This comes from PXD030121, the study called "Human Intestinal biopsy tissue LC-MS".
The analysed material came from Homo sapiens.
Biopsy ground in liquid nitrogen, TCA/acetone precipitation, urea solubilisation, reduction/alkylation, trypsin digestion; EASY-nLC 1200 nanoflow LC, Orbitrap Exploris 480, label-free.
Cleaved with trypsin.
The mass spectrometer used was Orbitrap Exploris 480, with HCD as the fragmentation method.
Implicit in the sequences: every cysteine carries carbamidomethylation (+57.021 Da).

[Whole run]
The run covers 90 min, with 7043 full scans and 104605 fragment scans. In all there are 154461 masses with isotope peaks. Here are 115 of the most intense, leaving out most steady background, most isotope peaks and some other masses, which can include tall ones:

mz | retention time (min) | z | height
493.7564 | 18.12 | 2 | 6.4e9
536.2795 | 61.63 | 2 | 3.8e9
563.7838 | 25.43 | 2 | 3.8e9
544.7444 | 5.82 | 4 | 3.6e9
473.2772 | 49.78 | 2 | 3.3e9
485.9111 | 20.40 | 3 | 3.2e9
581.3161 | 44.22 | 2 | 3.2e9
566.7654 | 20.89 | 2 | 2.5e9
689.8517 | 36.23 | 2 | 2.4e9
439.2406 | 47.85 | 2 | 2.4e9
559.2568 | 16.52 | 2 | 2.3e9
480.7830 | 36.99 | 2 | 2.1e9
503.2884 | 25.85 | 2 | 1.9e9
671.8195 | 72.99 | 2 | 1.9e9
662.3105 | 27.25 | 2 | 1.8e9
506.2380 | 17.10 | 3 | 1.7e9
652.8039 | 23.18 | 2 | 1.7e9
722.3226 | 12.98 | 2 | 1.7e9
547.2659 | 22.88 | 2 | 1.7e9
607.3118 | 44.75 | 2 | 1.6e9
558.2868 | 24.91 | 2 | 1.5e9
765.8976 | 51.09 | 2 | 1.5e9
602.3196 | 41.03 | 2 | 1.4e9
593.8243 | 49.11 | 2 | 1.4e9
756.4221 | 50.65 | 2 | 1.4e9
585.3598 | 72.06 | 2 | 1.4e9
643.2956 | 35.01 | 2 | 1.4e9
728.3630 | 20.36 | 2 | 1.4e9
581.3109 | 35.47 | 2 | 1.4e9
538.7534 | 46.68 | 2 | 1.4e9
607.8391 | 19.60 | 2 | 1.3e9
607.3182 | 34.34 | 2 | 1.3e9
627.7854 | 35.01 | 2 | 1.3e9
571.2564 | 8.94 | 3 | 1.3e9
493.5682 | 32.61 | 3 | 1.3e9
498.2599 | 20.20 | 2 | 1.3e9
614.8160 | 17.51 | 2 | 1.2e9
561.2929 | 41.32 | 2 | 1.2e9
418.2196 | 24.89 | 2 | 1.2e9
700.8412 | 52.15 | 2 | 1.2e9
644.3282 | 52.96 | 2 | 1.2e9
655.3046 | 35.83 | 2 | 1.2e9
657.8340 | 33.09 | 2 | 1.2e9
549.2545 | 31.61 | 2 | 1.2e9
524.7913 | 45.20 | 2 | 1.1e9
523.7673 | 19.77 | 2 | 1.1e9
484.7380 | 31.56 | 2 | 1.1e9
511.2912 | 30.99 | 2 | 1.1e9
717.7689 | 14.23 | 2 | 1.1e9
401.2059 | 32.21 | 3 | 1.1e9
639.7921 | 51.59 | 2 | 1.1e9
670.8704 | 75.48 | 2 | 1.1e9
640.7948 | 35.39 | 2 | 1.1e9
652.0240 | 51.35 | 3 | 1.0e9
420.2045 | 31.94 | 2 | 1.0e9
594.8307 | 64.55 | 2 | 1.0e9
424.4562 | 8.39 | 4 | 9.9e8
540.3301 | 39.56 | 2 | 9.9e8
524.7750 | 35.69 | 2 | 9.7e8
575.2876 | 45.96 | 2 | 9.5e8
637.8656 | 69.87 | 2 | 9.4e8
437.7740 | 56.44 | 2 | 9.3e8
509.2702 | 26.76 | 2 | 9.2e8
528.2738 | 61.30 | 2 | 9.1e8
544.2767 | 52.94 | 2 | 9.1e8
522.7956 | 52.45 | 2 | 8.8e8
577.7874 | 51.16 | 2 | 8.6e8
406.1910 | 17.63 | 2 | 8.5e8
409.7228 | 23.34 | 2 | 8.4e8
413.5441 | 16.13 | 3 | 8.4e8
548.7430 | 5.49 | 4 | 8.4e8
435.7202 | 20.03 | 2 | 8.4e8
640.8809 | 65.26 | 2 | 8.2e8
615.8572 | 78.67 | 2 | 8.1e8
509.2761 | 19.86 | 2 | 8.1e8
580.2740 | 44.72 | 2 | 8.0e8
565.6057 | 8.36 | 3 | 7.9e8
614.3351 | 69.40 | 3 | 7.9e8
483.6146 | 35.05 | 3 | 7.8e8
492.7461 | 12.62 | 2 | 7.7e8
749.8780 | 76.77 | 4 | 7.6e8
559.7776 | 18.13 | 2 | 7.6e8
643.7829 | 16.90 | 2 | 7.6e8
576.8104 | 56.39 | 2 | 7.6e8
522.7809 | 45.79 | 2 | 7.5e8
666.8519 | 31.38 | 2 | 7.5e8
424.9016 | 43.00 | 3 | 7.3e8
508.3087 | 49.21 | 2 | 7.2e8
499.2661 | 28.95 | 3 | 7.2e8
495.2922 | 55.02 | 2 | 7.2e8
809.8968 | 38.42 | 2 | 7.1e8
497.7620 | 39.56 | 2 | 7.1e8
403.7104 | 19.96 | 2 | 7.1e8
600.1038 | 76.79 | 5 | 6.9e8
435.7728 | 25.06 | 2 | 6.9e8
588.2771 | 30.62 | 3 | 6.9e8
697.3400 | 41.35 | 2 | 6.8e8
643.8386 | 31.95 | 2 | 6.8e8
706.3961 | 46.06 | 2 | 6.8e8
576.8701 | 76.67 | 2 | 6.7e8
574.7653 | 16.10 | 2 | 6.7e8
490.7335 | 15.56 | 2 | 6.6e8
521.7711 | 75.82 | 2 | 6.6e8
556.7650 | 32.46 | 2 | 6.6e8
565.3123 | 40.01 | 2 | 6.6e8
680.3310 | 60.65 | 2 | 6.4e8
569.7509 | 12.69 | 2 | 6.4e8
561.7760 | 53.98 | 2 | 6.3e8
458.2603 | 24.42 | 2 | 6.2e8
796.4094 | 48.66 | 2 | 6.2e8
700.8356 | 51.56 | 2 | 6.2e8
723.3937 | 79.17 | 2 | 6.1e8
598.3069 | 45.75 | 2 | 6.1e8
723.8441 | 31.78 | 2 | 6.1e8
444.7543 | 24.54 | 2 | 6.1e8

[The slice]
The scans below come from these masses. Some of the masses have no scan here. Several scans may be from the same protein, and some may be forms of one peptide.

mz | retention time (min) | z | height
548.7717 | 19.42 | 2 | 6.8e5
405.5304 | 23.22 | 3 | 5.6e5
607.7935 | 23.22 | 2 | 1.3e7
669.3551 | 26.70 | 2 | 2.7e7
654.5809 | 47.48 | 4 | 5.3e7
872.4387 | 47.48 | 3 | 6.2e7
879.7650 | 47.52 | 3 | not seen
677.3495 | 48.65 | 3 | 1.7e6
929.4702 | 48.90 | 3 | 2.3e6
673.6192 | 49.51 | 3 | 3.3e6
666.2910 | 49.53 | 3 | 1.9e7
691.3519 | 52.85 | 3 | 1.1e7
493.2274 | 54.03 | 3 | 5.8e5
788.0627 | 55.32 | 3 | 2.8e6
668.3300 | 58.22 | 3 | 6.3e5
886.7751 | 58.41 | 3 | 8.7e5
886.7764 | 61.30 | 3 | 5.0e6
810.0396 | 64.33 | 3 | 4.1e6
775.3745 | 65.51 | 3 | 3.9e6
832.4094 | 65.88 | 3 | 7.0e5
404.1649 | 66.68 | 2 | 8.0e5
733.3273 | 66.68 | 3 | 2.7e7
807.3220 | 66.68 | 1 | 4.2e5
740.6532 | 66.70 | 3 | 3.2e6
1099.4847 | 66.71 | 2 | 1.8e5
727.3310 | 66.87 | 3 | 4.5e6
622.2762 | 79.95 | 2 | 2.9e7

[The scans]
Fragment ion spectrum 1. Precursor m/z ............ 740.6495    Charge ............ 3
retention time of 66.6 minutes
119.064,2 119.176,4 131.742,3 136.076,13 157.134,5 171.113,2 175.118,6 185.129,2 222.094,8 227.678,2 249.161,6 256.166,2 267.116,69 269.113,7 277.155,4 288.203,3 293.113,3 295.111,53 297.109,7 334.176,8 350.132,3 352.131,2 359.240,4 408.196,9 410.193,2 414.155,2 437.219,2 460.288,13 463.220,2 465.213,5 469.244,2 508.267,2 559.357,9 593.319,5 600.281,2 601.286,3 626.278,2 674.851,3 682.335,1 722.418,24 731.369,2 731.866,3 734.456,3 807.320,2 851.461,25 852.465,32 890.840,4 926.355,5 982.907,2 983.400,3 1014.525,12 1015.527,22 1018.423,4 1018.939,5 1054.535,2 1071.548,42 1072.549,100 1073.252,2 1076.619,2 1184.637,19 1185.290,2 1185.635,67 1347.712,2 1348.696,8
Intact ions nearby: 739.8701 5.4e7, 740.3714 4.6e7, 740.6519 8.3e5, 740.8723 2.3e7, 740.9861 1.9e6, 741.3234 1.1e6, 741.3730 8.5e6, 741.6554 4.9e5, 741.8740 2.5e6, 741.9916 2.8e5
Ions assigned: nothing assigned
Peptide: unknown

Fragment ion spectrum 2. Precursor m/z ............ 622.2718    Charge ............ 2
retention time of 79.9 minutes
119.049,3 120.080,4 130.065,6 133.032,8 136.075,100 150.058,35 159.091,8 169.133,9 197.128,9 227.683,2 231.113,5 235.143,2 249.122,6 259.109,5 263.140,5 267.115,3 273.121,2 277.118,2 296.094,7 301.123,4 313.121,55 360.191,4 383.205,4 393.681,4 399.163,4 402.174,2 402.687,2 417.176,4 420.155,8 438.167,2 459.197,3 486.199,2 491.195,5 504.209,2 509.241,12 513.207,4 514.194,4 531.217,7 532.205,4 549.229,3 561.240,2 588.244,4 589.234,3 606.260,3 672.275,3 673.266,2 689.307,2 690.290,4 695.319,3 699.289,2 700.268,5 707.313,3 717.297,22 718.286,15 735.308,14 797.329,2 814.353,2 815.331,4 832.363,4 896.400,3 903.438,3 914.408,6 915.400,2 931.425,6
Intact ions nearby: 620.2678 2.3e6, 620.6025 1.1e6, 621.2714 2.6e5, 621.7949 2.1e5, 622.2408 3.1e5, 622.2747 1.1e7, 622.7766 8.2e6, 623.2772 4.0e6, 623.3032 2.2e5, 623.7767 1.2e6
Ions assigned: y1 (150.058), y2 (313.121), y4 (509.241), y5 (695.319), b2 (277.118), b5 (549.229), b6 (735.308), b7 (832.363), b8 (931.425), b2-H2O (259.109), b4-H2O (417.176), b5-H2O (531.217), b5-NH3 (532.205), b6-H2O (717.297), b6-NH3 (718.286), b7-H2O (814.353), b7-NH3 (815.331), b8-NH3 (914.408), a2 (249.122), a6 (707.313), a8 (903.438), internal-PV-CO (169.133), internal-PV (197.128), internal-VY-CO (235.143), internal-VY (263.140), internal-GTN (273.121), internal-PVY (360.191), internal-WPV (383.205), internal-TNW (402.174), internal-GTNW (459.197), F immonium (120.080), Y immonium (136.075), W immonium (159.091)
Peptide: EFGTNWPVYM - firm

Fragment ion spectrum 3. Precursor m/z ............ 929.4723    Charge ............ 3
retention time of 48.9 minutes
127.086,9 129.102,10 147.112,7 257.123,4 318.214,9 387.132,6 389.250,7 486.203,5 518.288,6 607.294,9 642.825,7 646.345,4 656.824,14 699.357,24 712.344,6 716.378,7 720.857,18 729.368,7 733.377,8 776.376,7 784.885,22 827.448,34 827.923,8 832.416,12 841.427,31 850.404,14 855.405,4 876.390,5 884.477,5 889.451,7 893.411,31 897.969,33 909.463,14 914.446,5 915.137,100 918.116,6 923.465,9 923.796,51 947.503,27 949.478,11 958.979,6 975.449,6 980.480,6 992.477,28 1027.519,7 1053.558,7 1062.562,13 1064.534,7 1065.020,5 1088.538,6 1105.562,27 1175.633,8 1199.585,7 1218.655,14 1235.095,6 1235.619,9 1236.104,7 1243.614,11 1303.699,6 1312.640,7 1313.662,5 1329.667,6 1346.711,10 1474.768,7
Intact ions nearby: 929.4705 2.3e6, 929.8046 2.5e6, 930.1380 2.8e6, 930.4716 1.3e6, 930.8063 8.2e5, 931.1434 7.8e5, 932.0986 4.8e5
Ions assigned: y1 (147.112), y2 (318.214), y3 (389.250), y4 (518.288), y5 (646.345), y6 (733.377), y7 (893.411), y8 (992.477), y9 (1105.562), y10 (1218.655), y11 (1346.711), y12 (1474.768), y16(2+) (980.480), b6 (699.357), b7 (827.448), b9 (1053.558), b10(2+) (607.294), b11 (1312.640), b11(2+) (656.824), b12(2+) (720.857), b13(2+) (784.885), b14(2+) (841.427), b15(2+) (897.969), b16(2+) (947.503), b17(2+) (1027.519), b20(2+) (1199.585), b21(2+) (1235.095), y1-H2O (129.102), y7-NH3 (876.390), y8-NH3 (975.449), y9-NH3 (1088.538), y11-NH3 (1329.667), y12-NH3(2+) (729.368), b12-NH3(2+) (712.344), b13-NH3(2+) (776.376), b14-H2O(2+) (832.416), b15-NH3(2+) (889.451), prec-H2O(3+) (923.465), prec-NH3(3+) (923.796), internal-QQ (257.123), internal-PEC (387.132), internal-PECV (486.203)
Peptide: RPACTLKPECVQQLLVCSQEAK[Carbamyl]K - good

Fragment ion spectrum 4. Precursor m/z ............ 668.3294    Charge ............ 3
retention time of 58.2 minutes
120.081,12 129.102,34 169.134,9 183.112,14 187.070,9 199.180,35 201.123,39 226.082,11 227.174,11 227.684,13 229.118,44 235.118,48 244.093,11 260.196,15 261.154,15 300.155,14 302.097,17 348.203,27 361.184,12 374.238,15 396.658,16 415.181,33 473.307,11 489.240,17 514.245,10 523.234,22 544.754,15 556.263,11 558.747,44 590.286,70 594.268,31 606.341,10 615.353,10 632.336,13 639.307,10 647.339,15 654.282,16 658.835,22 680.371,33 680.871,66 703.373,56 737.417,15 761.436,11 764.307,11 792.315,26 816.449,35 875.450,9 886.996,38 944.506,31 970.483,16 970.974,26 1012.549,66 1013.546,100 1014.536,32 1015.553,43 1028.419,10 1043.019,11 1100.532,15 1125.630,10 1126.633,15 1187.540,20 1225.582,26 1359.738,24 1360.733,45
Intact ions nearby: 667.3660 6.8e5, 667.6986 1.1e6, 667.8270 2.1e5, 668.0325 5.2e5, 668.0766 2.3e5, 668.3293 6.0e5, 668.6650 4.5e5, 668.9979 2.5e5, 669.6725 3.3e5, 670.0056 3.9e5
Ions assigned: y3 (361.184), y4 (489.240), y5 (590.286), y6 (703.373), y7 (816.449), y10 (1015.553), y12(2+) (606.341), b6 (792.315), b6(2+) (396.658), b9(2+) (523.234), b10(2+) (558.747), b11 (1187.540), b11(2+) (594.268), F immonium (120.081)
Peptide: CPYSHFPVGAALLTQEGR - firm

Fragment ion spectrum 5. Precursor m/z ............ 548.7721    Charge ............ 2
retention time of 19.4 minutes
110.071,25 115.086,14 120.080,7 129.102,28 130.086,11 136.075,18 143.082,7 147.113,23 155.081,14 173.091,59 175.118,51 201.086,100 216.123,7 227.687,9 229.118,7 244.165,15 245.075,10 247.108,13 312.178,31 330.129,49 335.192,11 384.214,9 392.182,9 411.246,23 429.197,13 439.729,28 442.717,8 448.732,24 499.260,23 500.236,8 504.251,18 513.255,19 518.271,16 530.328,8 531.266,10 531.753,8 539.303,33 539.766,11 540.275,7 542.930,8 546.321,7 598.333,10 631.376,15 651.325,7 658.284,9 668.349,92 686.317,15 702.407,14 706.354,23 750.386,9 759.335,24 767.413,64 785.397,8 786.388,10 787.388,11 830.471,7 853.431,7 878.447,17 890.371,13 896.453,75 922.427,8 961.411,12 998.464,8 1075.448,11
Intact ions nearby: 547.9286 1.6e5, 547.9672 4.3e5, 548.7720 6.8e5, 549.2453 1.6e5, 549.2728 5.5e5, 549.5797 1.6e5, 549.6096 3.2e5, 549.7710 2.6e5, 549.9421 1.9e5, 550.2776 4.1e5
Ions assigned: y1 (175.118), y2 (312.178), y3 (411.246), y4 (539.303), y5 (668.349), y6 (767.413), y6(2+) (384.214), y7 (896.453), y7(2+) (448.732), y8(2+) (513.255), b2 (201.086), b3 (330.129), b4 (429.197), b8 (922.427), y5-NH3 (651.325), y6-NH3 (750.386), y7-H2O (878.447), y7-H2O(2+) (439.729), y8-H2O(2+) (504.251), a2 (173.091), prec-H2O(2+) (539.766), internal-EV (229.118), H immonium (110.071)
Peptide: AEEVEQVHR - firm

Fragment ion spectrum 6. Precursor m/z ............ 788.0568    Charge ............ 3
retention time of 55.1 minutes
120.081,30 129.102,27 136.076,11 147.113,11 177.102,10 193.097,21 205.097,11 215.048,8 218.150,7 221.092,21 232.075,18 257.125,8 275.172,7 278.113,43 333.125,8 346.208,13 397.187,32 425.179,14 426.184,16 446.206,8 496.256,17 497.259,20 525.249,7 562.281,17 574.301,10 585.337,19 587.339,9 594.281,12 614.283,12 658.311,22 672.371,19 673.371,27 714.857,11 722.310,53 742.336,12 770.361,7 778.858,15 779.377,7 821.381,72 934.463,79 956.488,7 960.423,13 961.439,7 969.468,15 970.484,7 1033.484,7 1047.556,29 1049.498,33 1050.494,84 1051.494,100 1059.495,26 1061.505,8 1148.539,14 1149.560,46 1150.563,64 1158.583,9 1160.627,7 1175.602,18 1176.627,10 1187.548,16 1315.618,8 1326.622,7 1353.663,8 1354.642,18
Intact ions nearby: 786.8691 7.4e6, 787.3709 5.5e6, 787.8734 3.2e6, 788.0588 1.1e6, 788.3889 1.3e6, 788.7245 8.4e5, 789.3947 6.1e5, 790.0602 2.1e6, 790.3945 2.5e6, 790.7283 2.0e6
Ions assigned: y1 (147.113), y2 (218.150), y5 (562.281), y6 (722.310), y7 (821.381), y8 (934.463), y9 (1047.556), y10 (1175.602), b2 (232.075), b3 (333.125), b4 (446.206), b5 (574.301), b8 (960.423), b9 (1059.495), b10 (1187.548), b10(2+) (594.281), b11 (1315.618), b11(2+) (658.311), b12(2+) (714.857), y1-H2O (129.102), y10-NH3 (1158.583)
Peptide: ACTLKPECVQQLLVCSQEAK - firm

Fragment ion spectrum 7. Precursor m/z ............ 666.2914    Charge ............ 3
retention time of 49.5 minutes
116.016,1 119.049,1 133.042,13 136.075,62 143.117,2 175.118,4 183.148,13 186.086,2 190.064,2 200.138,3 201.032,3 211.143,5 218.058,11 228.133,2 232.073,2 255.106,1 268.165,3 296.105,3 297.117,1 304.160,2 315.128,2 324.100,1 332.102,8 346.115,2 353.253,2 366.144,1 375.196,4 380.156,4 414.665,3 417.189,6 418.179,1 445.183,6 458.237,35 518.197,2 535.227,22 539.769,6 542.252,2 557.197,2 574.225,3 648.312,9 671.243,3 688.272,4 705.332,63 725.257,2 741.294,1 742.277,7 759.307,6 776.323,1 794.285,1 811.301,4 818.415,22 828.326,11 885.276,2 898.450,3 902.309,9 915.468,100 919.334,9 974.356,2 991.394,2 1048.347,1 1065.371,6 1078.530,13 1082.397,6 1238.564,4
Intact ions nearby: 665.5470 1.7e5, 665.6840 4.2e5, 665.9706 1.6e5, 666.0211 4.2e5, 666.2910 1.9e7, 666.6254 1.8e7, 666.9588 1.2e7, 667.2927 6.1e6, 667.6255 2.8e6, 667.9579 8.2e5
Ions assigned: y1 (175.118), y2 (304.160), y3 (375.196), y4 (535.227), y5 (648.312), y6 (705.332), y7 (818.415), y8 (915.468), y8(2+) (458.237), y9 (1078.530), y9(2+) (539.769), y10 (1238.564), b2 (218.058), b3 (332.102), b4 (445.183), b5 (574.225), b6 (688.272), b7 (759.307), b8 (919.334), b9 (1082.397), y4-NH3 (518.197), y8-NH3 (898.450), b5-NH3 (557.197), b6-NH3 (671.243), b7-H2O (741.294), b7-NH3 (742.277), b8-NH3 (902.309), b9-NH3 (1065.371), a2 (190.064), a4 (417.189), internal-PL-CO (183.148), internal-NA (186.086), internal-NI-CO (200.138), internal-PL (211.143), internal-NI (228.133), internal-AC (232.073), internal-PLG (268.165), internal-CY-CO (296.105), internal-ENA-H2O (297.117), internal-ENA (315.128), internal-CY (324.100), internal-NAC (346.115), C(cam) immonium (133.042), Y immonium (136.075)
Peptide: GCNIENACYPLGICAER - firm

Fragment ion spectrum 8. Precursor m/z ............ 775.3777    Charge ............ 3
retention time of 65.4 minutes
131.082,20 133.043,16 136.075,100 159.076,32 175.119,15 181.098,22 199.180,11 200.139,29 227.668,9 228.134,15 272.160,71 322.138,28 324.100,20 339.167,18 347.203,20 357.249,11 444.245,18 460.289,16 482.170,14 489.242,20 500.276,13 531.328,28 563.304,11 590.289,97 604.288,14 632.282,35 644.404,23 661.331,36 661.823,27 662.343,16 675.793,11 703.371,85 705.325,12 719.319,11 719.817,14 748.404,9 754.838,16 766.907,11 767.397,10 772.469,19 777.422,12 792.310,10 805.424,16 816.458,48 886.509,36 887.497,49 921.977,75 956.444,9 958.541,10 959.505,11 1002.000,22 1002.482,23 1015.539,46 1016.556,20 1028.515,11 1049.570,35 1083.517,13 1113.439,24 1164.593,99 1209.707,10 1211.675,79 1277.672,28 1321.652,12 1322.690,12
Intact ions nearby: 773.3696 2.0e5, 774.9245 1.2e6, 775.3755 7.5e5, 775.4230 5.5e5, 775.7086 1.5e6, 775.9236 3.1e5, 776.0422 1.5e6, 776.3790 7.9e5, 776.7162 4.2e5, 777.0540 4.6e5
Compared with scan 4, this peptide measures about 321.14 Da heavier. Shared peaks include that scan's y4, y5, y6, y7 and y10. Shifted by that mass, divided by the ion's charge: that scan's b6 to 1113.439 (b9 here), b10(2+) to 719.319 (b13(2+) here), b11(2+) to 754.838 (b14(2+) here).
Ions assigned: y1 (175.119), y3(2+) (181.098), y4 (489.242), y5 (590.289), y6 (703.371), y7 (816.458), y8 (887.497), y8(2+) (444.245), y9 (958.541), y10 (1015.539), y12 (1211.675), y14(2+) (748.404), y17(2+) (921.977), y18(2+) (1002.000), y19(2+) (1083.517), b2 (159.076), b3 (322.138), b4 (482.170), b9 (1113.439), b13(2+) (719.319), b14(2+) (754.838), a2 (131.082), internal-VGA (228.134), internal-YC (324.100), internal-PYSHF (632.282), C(cam) immonium (133.043), Y immonium (136.075), b13(2+) iso1 (719.817)
Peptide: SAYCPYSHFPVGAALLTQEGR - firm
Likely also present: TGLIDYNQLALTAR, 2+, precursor 774.92. Ions: b3 (272.160), y3 (347.203), y4 (460.289), y5 (531.328), y7 (772.469), y8 (886.509), y9 (1049.570)

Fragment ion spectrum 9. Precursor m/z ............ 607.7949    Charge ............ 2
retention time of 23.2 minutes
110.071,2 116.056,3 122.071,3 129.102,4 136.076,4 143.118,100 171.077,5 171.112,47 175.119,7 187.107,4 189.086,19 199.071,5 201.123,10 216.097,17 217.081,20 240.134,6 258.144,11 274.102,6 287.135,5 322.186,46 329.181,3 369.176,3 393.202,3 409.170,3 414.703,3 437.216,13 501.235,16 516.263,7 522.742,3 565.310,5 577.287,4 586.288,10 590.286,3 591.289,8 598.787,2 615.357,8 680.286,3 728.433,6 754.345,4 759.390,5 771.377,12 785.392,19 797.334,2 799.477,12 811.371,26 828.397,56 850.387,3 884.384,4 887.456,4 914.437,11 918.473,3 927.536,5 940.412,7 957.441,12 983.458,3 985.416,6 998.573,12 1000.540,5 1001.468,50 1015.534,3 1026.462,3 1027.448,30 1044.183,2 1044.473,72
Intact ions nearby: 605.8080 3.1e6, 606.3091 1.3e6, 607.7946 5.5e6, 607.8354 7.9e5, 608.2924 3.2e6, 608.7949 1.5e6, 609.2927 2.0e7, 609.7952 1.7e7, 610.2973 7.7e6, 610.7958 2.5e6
Ions assigned: y1 (175.119), y2 (322.186), y3 (437.216), y5 (771.377), y6 (828.397), y6(2+) (414.703), y7 (957.441), y8 (1044.473), y8(2+) (522.742), b2 (171.112), b3 (258.144), y4-NH3 (591.289), y5-NH3 (754.345), y6-NH3 (811.371), y7-NH3 (940.412), y8-H2O (1026.462), y8-NH3 (1027.448), b3-H2O (240.134), b4-H2O (369.176), a2 (143.118), prec-H2O(2+) (598.787), internal-VS (187.107), internal-SE-CO (189.086), internal-SE-H2O (199.071), internal-SE (217.081), internal-SEG (274.102), internal-K[Carbamyl]D (287.135), Y immonium (136.076)
Peptide: AVSEGYK[Carbamyl]DFR - good

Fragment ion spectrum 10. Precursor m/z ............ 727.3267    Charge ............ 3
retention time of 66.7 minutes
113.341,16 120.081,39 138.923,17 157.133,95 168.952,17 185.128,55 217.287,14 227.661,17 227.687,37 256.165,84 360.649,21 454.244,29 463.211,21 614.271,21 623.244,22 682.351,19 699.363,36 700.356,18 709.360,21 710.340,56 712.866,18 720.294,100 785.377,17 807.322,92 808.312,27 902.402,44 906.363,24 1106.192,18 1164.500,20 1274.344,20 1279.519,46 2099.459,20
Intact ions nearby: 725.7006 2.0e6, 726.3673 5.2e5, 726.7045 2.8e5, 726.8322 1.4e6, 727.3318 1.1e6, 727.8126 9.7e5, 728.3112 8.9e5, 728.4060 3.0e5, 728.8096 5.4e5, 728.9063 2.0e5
Ions assigned: nothing assigned
Peptide: unidentified

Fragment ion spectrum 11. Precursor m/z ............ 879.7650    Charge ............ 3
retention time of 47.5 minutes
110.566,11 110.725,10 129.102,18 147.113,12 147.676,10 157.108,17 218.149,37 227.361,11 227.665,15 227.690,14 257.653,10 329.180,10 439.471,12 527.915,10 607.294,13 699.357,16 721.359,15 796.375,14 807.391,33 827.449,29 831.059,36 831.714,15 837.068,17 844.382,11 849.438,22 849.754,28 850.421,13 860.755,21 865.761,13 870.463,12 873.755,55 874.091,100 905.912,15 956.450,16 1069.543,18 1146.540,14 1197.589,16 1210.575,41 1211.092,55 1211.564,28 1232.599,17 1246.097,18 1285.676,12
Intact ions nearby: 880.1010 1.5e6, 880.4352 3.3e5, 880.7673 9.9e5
Ions assigned: y1 (147.113), y2 (218.149), y8 (956.450), y9 (1069.543), y10 (1197.589), y15(2+) (905.912), b6 (699.357), b7 (827.449), b10(2+) (607.294), b20(2+) (1210.575), b21(2+) (1246.097), y1-H2O (129.102), y21-NH3(2+) (1232.599), prec-H2O(3+) (873.755), prec-NH3(3+) (874.091)
Peptide: RPACTLKPECVQQLLVCSQEAK plus a sodium ion in place of a proton (+21.982 Da), site not determined - tentative

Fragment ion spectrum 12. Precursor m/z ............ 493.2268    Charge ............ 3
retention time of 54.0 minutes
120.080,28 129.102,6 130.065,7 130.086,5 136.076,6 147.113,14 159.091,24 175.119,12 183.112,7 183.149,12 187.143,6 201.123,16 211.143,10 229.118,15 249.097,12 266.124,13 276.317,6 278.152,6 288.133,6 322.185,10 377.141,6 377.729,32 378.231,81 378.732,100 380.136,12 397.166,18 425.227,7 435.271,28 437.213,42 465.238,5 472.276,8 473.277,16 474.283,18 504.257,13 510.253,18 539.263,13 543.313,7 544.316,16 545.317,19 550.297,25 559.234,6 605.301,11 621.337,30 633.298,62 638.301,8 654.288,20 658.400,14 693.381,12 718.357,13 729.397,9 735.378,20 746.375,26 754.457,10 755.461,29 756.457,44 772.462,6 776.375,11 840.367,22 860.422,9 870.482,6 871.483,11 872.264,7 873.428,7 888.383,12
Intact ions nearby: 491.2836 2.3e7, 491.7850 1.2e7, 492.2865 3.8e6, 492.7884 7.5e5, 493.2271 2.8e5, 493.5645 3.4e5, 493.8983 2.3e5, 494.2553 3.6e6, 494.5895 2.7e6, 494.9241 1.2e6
Ions assigned: y1 (147.113), y2 (278.152), y3 (425.227), y4 (539.263), y5 (654.288), y6 (840.367), b2 (266.124), b3 (397.166), b4 (510.253), b5 (638.301), y1-H2O (129.102), y1-NH3 (130.086), b2-NH3 (249.097), b3-NH3 (380.136), F immonium (120.080), W immonium (159.091)
Peptide: QHMLQWDNFMK - firm

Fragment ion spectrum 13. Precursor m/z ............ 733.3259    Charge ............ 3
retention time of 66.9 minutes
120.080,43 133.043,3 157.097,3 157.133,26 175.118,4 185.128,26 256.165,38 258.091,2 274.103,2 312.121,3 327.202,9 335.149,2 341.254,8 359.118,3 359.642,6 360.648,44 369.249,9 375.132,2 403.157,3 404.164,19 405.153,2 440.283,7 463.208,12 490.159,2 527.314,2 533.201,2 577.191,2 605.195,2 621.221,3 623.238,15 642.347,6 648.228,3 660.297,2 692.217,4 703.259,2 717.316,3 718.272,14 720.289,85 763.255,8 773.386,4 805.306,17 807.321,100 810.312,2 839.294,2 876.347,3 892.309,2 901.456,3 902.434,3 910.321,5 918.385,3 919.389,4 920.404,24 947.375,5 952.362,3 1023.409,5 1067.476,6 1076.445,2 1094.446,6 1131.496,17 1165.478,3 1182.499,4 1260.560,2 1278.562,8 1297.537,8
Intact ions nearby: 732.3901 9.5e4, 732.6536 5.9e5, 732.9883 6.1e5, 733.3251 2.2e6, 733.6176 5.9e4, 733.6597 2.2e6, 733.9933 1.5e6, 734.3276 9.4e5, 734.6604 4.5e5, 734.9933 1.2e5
Ions assigned: y1 (175.118), y2 (335.149), y4 (463.208), y5 (623.238), y5(2+) (312.121), y6 (720.289), y6(2+) (360.648), y7 (807.321), y7(2+) (404.164), y8 (920.404), y9 (1067.476), y10 (1182.499), y11 (1297.537), b2 (185.128), b3 (256.165), b4 (369.249), b5 (440.283), b6 (527.314), b7 (642.347), b8 (773.386), b11 (1131.496), b12 (1278.562), y6-NH3 (703.259), y10-NH3 (1165.478), b12-H2O (1260.560), a2 (157.133), a4 (341.254), internal-PC (258.091), internal-ASD (274.103), internal-QDD (359.118), internal-DMQ (375.132), internal-DMQD (490.159), F immonium (120.080), C(cam) immonium (133.043)
Peptide: AIAIASDMQDDFISPCGACR - firm

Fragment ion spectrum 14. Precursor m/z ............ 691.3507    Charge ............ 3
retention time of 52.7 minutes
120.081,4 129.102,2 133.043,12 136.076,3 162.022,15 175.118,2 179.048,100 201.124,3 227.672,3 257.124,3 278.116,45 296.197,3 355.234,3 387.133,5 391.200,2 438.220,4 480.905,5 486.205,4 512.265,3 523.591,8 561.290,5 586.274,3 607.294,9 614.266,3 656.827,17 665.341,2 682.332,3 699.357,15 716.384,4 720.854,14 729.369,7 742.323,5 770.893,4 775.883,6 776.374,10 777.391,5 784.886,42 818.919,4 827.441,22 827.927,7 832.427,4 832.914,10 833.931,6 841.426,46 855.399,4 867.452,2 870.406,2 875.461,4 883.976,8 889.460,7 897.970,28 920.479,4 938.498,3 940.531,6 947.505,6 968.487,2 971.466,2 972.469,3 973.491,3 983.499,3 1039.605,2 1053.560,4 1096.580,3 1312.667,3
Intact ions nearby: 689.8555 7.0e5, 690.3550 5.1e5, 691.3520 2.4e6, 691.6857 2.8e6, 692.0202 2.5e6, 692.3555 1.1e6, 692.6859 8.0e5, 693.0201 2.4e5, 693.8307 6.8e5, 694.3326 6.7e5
Against scan 3, the neutral mass is about 714.36 Da lighter. The peaks in common include scan 3's b9, b10(2+), b11(2+), b12(2+), b13(2+), b14(2+), b15(2+) and b16(2+). Moved by the same mass: scan 3's y7 to 179.048 (y1 here), y8 to 278.116 (y2 here), y9 to 391.200 (y3 here).
Ions assigned: y1 (179.048), y2 (278.116), y3 (391.200), b5 (586.274), b6 (699.357), b9 (1053.560), b10(2+) (607.294), b11(2+) (656.827), b12(2+) (720.854), b13(2+) (784.886), b14(2+) (841.426), b15(2+) (897.970), b16(2+) (947.505), b6-NH3 (682.332), b13-H2O(2+) (775.883), b13-NH3(2+) (776.374), b14-H2O(2+) (832.427), b14-NH3(2+) (832.914), b15-NH3(2+) (889.460), b16-H2O(2+) (938.498), internal-QQ (257.124), internal-QLL (355.234), internal-PEC (387.133), C(cam) immonium (133.043)
Peptide: RPACTLKPECVQQLLVC - firm

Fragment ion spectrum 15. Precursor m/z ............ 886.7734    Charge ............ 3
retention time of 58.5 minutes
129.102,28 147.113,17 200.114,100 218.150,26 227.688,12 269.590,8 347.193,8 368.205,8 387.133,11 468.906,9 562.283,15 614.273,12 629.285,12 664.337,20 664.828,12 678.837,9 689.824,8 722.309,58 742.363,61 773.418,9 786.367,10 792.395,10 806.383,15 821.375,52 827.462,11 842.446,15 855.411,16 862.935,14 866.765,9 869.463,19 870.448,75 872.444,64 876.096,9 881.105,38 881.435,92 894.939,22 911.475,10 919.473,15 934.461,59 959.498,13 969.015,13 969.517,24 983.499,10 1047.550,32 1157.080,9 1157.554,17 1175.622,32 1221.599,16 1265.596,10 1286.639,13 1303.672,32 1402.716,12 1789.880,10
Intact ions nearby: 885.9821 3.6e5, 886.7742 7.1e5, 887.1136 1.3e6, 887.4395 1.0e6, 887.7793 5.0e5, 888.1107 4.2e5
Relative to scan 6, this peptide measures about 296.15 Da heavier. The peaks in common include that scan's y1, y2, y5, y6, y7, y8, y9 and y10. Shifted by that mass, divided by the ion's charge: that scan's b3 to 629.285 (b5 here), b4 to 742.363 (b6 here), b5 to 870.448 (b7 here), b11(2+) to 806.383 (b13(2+) here), b12(2+) to 862.935 (b14(2+) here).
Ions assigned: y1 (147.113), y2 (218.150), y3 (347.193), y5 (562.283), y6 (722.309), y7 (821.375), y8 (934.461), y9 (1047.550), y10 (1175.622), y11 (1303.672), y12 (1402.716), y15(2+) (894.939), b1 (200.114), b3 (368.205), b5 (629.285), b6 (742.363), b7 (870.448), b13(2+) (806.383), b14(2+) (862.935), b15(2+) (919.473), b16(2+) (969.015), y1-H2O (129.102), y11-NH3 (1286.639), y21-NH3(2+) (1221.599), prec-NH3(3+) (881.105), internal-PEC (387.133), prec-NH3(3+) iso1 (881.435), b16(2+) iso1 (969.517)
Peptide: [Carbamyl]-RPACTLKPECVQQLLVCSQEAK - fair

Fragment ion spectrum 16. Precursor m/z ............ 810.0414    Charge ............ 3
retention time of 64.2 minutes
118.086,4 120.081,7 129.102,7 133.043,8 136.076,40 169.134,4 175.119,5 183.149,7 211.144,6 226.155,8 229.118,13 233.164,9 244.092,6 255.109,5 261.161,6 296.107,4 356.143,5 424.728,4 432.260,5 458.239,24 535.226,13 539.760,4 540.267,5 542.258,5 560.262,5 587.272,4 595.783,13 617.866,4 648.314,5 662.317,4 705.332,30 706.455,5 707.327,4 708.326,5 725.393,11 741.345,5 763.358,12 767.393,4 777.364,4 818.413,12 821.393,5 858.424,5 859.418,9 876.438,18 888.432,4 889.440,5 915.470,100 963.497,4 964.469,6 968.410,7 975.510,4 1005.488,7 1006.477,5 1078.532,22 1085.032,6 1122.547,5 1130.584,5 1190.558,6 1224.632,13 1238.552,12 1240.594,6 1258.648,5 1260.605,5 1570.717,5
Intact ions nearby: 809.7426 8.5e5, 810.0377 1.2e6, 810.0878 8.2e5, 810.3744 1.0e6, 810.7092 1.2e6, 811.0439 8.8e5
Against scan 7, the neutral mass is about 431.25 Da heavier. The peaks in common include scan 7's y5, y6, y7, y8, y8(2+), y9, y9(2+) and y10. Shifted by that mass: that scan's b3 to 763.358 (b6 here), b4 to 876.438 (b7 here), b5 to 1005.488 (b8 here), b7 to 1190.558 (b10 here).
Ions assigned: y1 (175.119), y4 (535.226), y5 (648.314), y6 (705.332), y7 (818.413), y8 (915.470), y8(2+) (458.239), y9 (1078.532), y9(2+) (539.760), y10 (1238.552), b2 (261.161), b3 (432.260), b6 (763.358), b7 (876.438), b8 (1005.488), b9(2+) (560.262), b10 (1190.558), b10(2+) (595.783), b7-H2O (858.424), b7-NH3 (859.418), b10-NH3(2+) (587.272), a2 (233.164), internal-PL-CO (183.149), internal-PL (211.144), internal-EN (244.092), F immonium (120.081), C(cam) immonium (133.043), Y immonium (136.076), y9(2+) iso1 (540.267)
Peptide: IFK[Carbamyl]GCNIENACYPLGICAER - fair; else [Carbamyl]-IFKGCNIENACYPLGICAER - speculative
Positional isomers that this scan does not fully resolve.

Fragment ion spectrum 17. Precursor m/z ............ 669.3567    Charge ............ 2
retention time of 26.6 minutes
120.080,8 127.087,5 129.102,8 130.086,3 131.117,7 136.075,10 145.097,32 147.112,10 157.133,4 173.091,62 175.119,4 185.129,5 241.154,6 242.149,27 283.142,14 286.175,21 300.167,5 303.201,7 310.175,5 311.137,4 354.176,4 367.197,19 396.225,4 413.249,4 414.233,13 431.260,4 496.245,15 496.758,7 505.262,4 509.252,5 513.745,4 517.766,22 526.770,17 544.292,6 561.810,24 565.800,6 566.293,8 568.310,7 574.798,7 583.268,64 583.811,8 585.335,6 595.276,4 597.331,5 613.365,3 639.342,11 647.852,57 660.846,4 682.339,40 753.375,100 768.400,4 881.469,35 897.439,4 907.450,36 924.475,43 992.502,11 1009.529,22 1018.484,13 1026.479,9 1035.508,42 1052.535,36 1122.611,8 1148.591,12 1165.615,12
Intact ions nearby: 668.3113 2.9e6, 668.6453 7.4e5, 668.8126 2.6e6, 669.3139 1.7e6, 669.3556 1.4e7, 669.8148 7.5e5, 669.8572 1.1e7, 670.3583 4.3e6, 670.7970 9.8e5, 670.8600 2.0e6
Ions assigned: y1 (147.112), y2 (310.175), y3 (367.197), y5 (583.268), y6 (682.339), y7 (753.375), y8 (924.475), y9 (1052.535), y9(2+) (526.770), y10 (1165.615), b2 (173.091), b3 (286.175), b4 (414.233), b5 (585.335), y1-H2O (129.102), y1-NH3 (130.086), y8-NH3 (907.450), y9-NH3 (1035.508), y9-H2O(2+) (517.766), y10-NH3 (1148.591), y10-NH3(2+) (574.798), b4-H2O (396.225), b5-NH3 (568.310), b6-NH3 (639.342), a2 (145.097), prec-NH3(2+) (660.846), internal-AI-CO (157.133), internal-AI (185.129), internal-IQ (242.149), internal-QK[Carbamyl] (300.167), internal-IQK[Carbamyl] (413.249), Y immonium (136.075)
Peptide: TAIQK[Carbamyl]AVSEGYK - good

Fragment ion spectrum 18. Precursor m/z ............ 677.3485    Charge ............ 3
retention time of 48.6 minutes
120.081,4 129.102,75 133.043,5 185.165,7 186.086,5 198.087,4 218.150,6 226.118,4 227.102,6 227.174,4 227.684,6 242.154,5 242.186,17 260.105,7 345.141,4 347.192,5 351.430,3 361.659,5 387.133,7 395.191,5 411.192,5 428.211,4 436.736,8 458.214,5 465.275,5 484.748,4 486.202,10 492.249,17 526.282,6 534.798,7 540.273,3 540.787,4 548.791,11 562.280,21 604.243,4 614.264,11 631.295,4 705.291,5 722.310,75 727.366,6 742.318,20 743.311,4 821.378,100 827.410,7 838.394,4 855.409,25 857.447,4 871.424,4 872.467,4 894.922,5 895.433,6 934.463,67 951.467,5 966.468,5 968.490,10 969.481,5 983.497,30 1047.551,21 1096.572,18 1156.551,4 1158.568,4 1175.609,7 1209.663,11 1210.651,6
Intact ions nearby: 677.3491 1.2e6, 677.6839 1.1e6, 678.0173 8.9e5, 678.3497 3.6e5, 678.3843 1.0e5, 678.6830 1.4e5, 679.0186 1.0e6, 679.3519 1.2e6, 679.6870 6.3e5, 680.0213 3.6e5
Compared with scan 6, this peptide measures about 332.12 Da lighter. Recurring here: scan 6's y2, y5, y6, y7, y8, y9 and y10. Shifted by that mass, divided by the ion's charge: scan 6's b11 to 983.497 (b8 here), b11(2+) to 492.249 (b8(2+) here), b12(2+) to 548.791 (b9(2+) here).
Ions assigned: y2 (218.150), y3 (347.192), y5 (562.280), y6 (722.310), y6(2+) (361.659), y7 (821.378), y7(2+) (411.192), y8 (934.463), y9 (1047.551), y10 (1175.609), y15(2+) (894.922), b2 (242.186), b8 (983.497), b8(2+) (492.249), b9 (1096.572), b9(2+) (548.791), b10 (1209.663), y1-H2O (129.102), y6-NH3 (705.291), y10-NH3 (1158.568), b8-NH3 (966.468), b9-NH3(2+) (540.273), internal-PE (227.102), internal-LL (227.174), internal-CV (260.105), internal-SQE (345.141), internal-PEC (387.133), internal-PECV (486.202), internal-PECVQQ (742.318), C(cam) immonium (133.043)
Peptide: LKPECVQQLLVCSQEAK - firm

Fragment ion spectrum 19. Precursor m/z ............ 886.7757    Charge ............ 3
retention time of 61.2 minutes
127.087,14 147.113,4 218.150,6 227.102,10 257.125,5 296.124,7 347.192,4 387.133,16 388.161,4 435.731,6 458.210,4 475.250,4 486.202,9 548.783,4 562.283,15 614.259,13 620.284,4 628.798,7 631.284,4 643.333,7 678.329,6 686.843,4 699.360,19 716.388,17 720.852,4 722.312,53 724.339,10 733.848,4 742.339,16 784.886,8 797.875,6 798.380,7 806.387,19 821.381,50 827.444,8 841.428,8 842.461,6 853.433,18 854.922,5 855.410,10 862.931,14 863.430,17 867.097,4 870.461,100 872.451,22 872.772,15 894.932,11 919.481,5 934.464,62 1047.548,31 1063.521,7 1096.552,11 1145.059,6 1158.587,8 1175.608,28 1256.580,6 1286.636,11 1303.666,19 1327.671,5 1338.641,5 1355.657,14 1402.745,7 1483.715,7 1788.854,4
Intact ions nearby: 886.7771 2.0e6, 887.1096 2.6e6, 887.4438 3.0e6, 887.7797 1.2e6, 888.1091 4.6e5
Relative to scan 6, this peptide measures about 296.16 Da heavier. The peaks in common include scan 6's y1, y2, y5, y6, y7, y8, y9 and y10. Shifted by that mass, divided by the ion's charge: scan 6's b5 to 870.461 (b7 here), b8 to 1256.580 (b10 here), b9 to 1355.657 (b11 here), b10 to 1483.715 (b12 here), b11(2+) to 806.387 (b13(2+) here).
Ions assigned: y1 (147.113), y2 (218.150), y3 (347.192), y4 (475.250), y5 (562.283), y6 (722.312), y7 (821.381), y8 (934.464), y9 (1047.548), y10 (1175.608), y11 (1303.666), y12 (1402.745), y15 (1788.854), y15(2+) (894.932), b6 (699.360), b7 (870.461), b7(2+) (435.731), b9 (1096.552), b9(2+) (548.783), b10 (1256.580), b10(2+) (628.798), b11 (1355.657), b11(2+) (678.329), b12 (1483.715), b13(2+) (806.387), b14(2+) (862.931), b15(2+) (919.481), y10-NH3 (1158.587), y11-NH3 (1286.636), y11-H2O(2+) (643.333), b7-NH3 (853.433), b10-NH3(2+) (620.284), b11-NH3 (1338.641), b12-NH3(2+) (733.848), b13-NH3(2+) (797.875), a7 (842.461), internal-PE (227.102), internal-QQ (257.125), internal-PEC (387.133), internal-PECV (486.202), internal-PECVQ (614.259), b13-NH3(2+) iso1 (798.380), b14(2+) iso1 (863.430)
Peptide: RPACTLK[Carbamyl]PECVQQLLVCSQEAK - good

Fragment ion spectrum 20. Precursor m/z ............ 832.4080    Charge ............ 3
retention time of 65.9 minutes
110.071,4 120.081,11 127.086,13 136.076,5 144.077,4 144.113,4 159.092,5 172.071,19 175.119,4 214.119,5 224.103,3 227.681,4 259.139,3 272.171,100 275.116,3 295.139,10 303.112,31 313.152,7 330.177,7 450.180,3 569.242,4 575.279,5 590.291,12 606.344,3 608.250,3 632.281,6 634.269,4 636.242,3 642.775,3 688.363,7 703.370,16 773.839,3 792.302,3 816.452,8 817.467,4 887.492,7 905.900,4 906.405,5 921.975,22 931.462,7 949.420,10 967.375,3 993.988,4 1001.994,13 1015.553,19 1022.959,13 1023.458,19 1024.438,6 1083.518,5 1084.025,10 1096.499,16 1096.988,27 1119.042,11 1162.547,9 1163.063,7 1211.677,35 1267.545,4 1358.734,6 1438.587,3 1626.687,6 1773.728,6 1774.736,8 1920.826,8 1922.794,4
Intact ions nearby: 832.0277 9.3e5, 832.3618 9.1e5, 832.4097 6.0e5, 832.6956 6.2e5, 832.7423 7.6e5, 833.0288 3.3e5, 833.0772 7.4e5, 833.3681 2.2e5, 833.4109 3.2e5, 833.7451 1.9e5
Compared with scan 8, the neutral mass is about 171.09 Da heavier. The peaks in common include scan 8's y6, y7, y8, y10, y12, y17(2+), y18(2+) and y19(2+). Shifted by that mass: that scan's b2 to 330.177 (b3 here).
Ions assigned: y1 (175.119), y5 (590.291), y6 (703.370), y7 (816.452), y8 (887.492), y10 (1015.553), y12 (1211.677), y12(2+) (606.344), y13 (1358.734), y17(2+) (921.975), y18(2+) (1001.994), y19(2+) (1083.518), y20(2+) (1119.042), y21(2+) (1162.547), b2 (259.139), b3 (330.177), b9(2+) (569.242), b10(2+) (642.775), b3-NH3 (313.152), b5-NH3 (636.242), b10-NH3(2+) (634.269), a1 (144.113), internal-PYSHF (632.281), H immonium (110.071), F immonium (120.081), Y immonium (136.076), y19(2+) iso1 (1084.025)
Peptide: K[Carbamyl]SAYCPYSHFPVGAALLTQEGR - good

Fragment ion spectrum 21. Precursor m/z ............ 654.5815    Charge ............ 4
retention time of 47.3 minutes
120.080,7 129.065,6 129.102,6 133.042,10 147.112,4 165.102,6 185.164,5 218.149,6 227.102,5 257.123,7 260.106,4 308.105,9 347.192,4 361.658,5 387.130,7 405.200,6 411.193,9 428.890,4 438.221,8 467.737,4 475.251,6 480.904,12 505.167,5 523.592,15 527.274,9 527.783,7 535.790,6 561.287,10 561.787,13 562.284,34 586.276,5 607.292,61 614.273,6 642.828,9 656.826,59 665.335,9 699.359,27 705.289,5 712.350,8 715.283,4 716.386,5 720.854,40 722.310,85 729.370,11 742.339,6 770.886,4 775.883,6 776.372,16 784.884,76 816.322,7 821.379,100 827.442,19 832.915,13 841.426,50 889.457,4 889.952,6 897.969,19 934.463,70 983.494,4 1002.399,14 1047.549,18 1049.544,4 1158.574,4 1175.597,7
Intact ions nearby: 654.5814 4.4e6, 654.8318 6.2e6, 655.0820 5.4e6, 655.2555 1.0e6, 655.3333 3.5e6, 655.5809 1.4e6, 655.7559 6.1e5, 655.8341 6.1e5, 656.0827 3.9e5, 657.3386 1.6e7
Relative to scan 19, the neutral mass is about 43.01 Da lighter. The peaks in common include scan 19's y3, y4, y5, y6, y7, y8, y9 and y10. Shifted by that mass, divided by the ion's charge: that scan's b9(2+) to 527.274, b10(2+) to 607.292, b11(2+) to 656.826, b13(2+) to 784.884, b14(2+) to 841.426.
Ions assigned: y1 (147.112), y2 (218.149), y3 (347.192), y4 (475.251), y5 (562.284), y6 (722.310), y6(2+) (361.658), y7 (821.379), y7(2+) (411.193), y8 (934.463), y8(2+) (467.737), y9 (1047.549), y10 (1175.597), b5 (586.276), b6 (699.359), b9(2+) (527.274), b10(2+) (607.292), b10(3+) (405.200), b11(2+) (656.826), b11(3+) (438.221), b12(2+) (720.854), b12(3+) (480.904), b13(2+) (784.884), b13(3+) (523.592), b14(2+) (841.426), b14(3+) (561.287), b15(2+) (897.969), y1-H2O (129.102), y6-NH3 (705.289), y10-NH3 (1158.574), b12-NH3(2+) (712.350), b13-H2O(2+) (775.883), b13-NH3(2+) (776.372), b14-NH3(2+) (832.915), b15-NH3(2+) (889.457), internal-PE (227.102), internal-QQ (257.123), internal-CV (260.106), internal-PEC (387.130), internal-CSQE (505.167), C(cam) immonium (133.042), b15-NH3(2+) iso1 (889.952)
Peptide: RPACTLKPECVQQLLVCSQEAK - firm

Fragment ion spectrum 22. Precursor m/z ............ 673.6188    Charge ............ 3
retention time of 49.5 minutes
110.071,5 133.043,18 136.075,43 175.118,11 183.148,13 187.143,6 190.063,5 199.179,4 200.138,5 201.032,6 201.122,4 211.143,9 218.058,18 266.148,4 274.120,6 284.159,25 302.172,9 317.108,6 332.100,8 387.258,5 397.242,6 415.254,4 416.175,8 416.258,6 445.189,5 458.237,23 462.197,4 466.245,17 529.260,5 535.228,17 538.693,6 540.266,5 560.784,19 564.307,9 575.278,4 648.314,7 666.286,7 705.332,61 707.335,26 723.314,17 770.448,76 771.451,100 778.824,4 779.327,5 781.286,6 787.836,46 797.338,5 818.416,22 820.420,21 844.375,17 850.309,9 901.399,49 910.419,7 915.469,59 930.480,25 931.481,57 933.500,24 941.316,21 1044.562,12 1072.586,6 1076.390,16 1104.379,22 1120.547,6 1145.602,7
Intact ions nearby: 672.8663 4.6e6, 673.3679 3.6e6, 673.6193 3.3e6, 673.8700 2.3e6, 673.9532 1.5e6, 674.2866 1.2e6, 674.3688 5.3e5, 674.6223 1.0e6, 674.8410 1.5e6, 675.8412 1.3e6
Ions assigned: nothing assigned
Peptide: no peptide assigned

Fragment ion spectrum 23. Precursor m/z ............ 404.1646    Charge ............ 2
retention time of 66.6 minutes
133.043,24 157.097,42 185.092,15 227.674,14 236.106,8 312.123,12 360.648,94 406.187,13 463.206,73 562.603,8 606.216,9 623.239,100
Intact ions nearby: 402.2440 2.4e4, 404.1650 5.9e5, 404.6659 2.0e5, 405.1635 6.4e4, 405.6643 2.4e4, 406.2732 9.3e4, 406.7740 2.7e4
Relative to scan 13, this peptide measures about 1390.64 Da lighter. The two peak together, so the shorter may have broken off the longer in the ion source. Shared peaks include scan 13's y4, y5, y5(2+) and y6(2+).
Ions assigned: y3 (406.187), y4 (463.206), y5 (623.239), y5(2+) (312.123), y6(2+) (360.648), b2 (185.092), y5-NH3 (606.216), a2 (157.097), C(cam) immonium (133.043)
Peptide: SPCGACR - firm

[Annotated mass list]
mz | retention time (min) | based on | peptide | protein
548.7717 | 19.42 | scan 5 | AEEVEQVHR | APOL2
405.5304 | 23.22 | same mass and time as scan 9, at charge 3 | AVSEGYK[Carbamyl]DFR | CDA
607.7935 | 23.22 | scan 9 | AVSEGYK[Carbamyl]DFR | CDA
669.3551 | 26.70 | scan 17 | TAIQK[Carbamyl]AVSEGYK | CDA
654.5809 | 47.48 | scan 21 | RPACTLKPECVQQLLVCSQEAK | CDA
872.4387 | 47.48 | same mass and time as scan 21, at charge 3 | RPACTLKPECVQQLLVCSQEAK | CDA
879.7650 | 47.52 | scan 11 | RPACTLKPECVQQLLVCSQEAK with a sodium ion in place of a proton (+21.982 Da) (unlocalised) (only a guess) | CDA, if the peptide is right
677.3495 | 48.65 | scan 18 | LKPECVQQLLVCSQEAK | CDA
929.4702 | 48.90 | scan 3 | RPACTLKPECVQQLLVCSQEAK[Carbamyl]K | CDA
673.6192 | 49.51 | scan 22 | unknown | -
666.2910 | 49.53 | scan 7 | GCNIENACYPLGICAER | CDA
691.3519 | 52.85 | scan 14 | RPACTLKPECVQQLLVC | CDA
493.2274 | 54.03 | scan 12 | QHMLQWDNFMK | BLOC1S5
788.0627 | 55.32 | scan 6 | ACTLKPECVQQLLVCSQEAK | CDA
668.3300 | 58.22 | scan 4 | CPYSHFPVGAALLTQEGR | CDA
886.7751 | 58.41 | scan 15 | [Carbamyl]-RPACTLKPECVQQLLVCSQEAK (uncertain) | CDA, if the peptide is right
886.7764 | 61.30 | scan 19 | RPACTLK[Carbamyl]PECVQQLLVCSQEAK | CDA
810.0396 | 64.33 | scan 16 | IFK[Carbamyl]GCNIENACYPLGICAER (site uncertain) | CDA
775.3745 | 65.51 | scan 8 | SAYCPYSHFPVGAALLTQEGR | CDA
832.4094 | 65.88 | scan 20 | K[Carbamyl]SAYCPYSHFPVGAALLTQEGR | CDA
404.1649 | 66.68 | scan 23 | SPCGACR | CDA
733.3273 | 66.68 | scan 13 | AIAIASDMQDDFISPCGACR | CDA
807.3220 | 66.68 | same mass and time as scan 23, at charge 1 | SPCGACR | CDA
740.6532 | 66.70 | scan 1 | unknown | -
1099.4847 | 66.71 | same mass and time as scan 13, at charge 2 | AIAIASDMQDDFISPCGACR | CDA
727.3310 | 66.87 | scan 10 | unknown | -
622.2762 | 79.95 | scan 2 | EFGTNWPVYM | CDA

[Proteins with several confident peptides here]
- Scans 2, 3, 4, 6, 7, 8, 9, 13, 14, 16, 17, 18, 19, 20, 21 and 23: 15 peptides of Cytidine deaminase (CDA, P32320). These scans cover residues 5-103 and 108-117 of its 146 residues. Scans 11 and 15 may belong here too.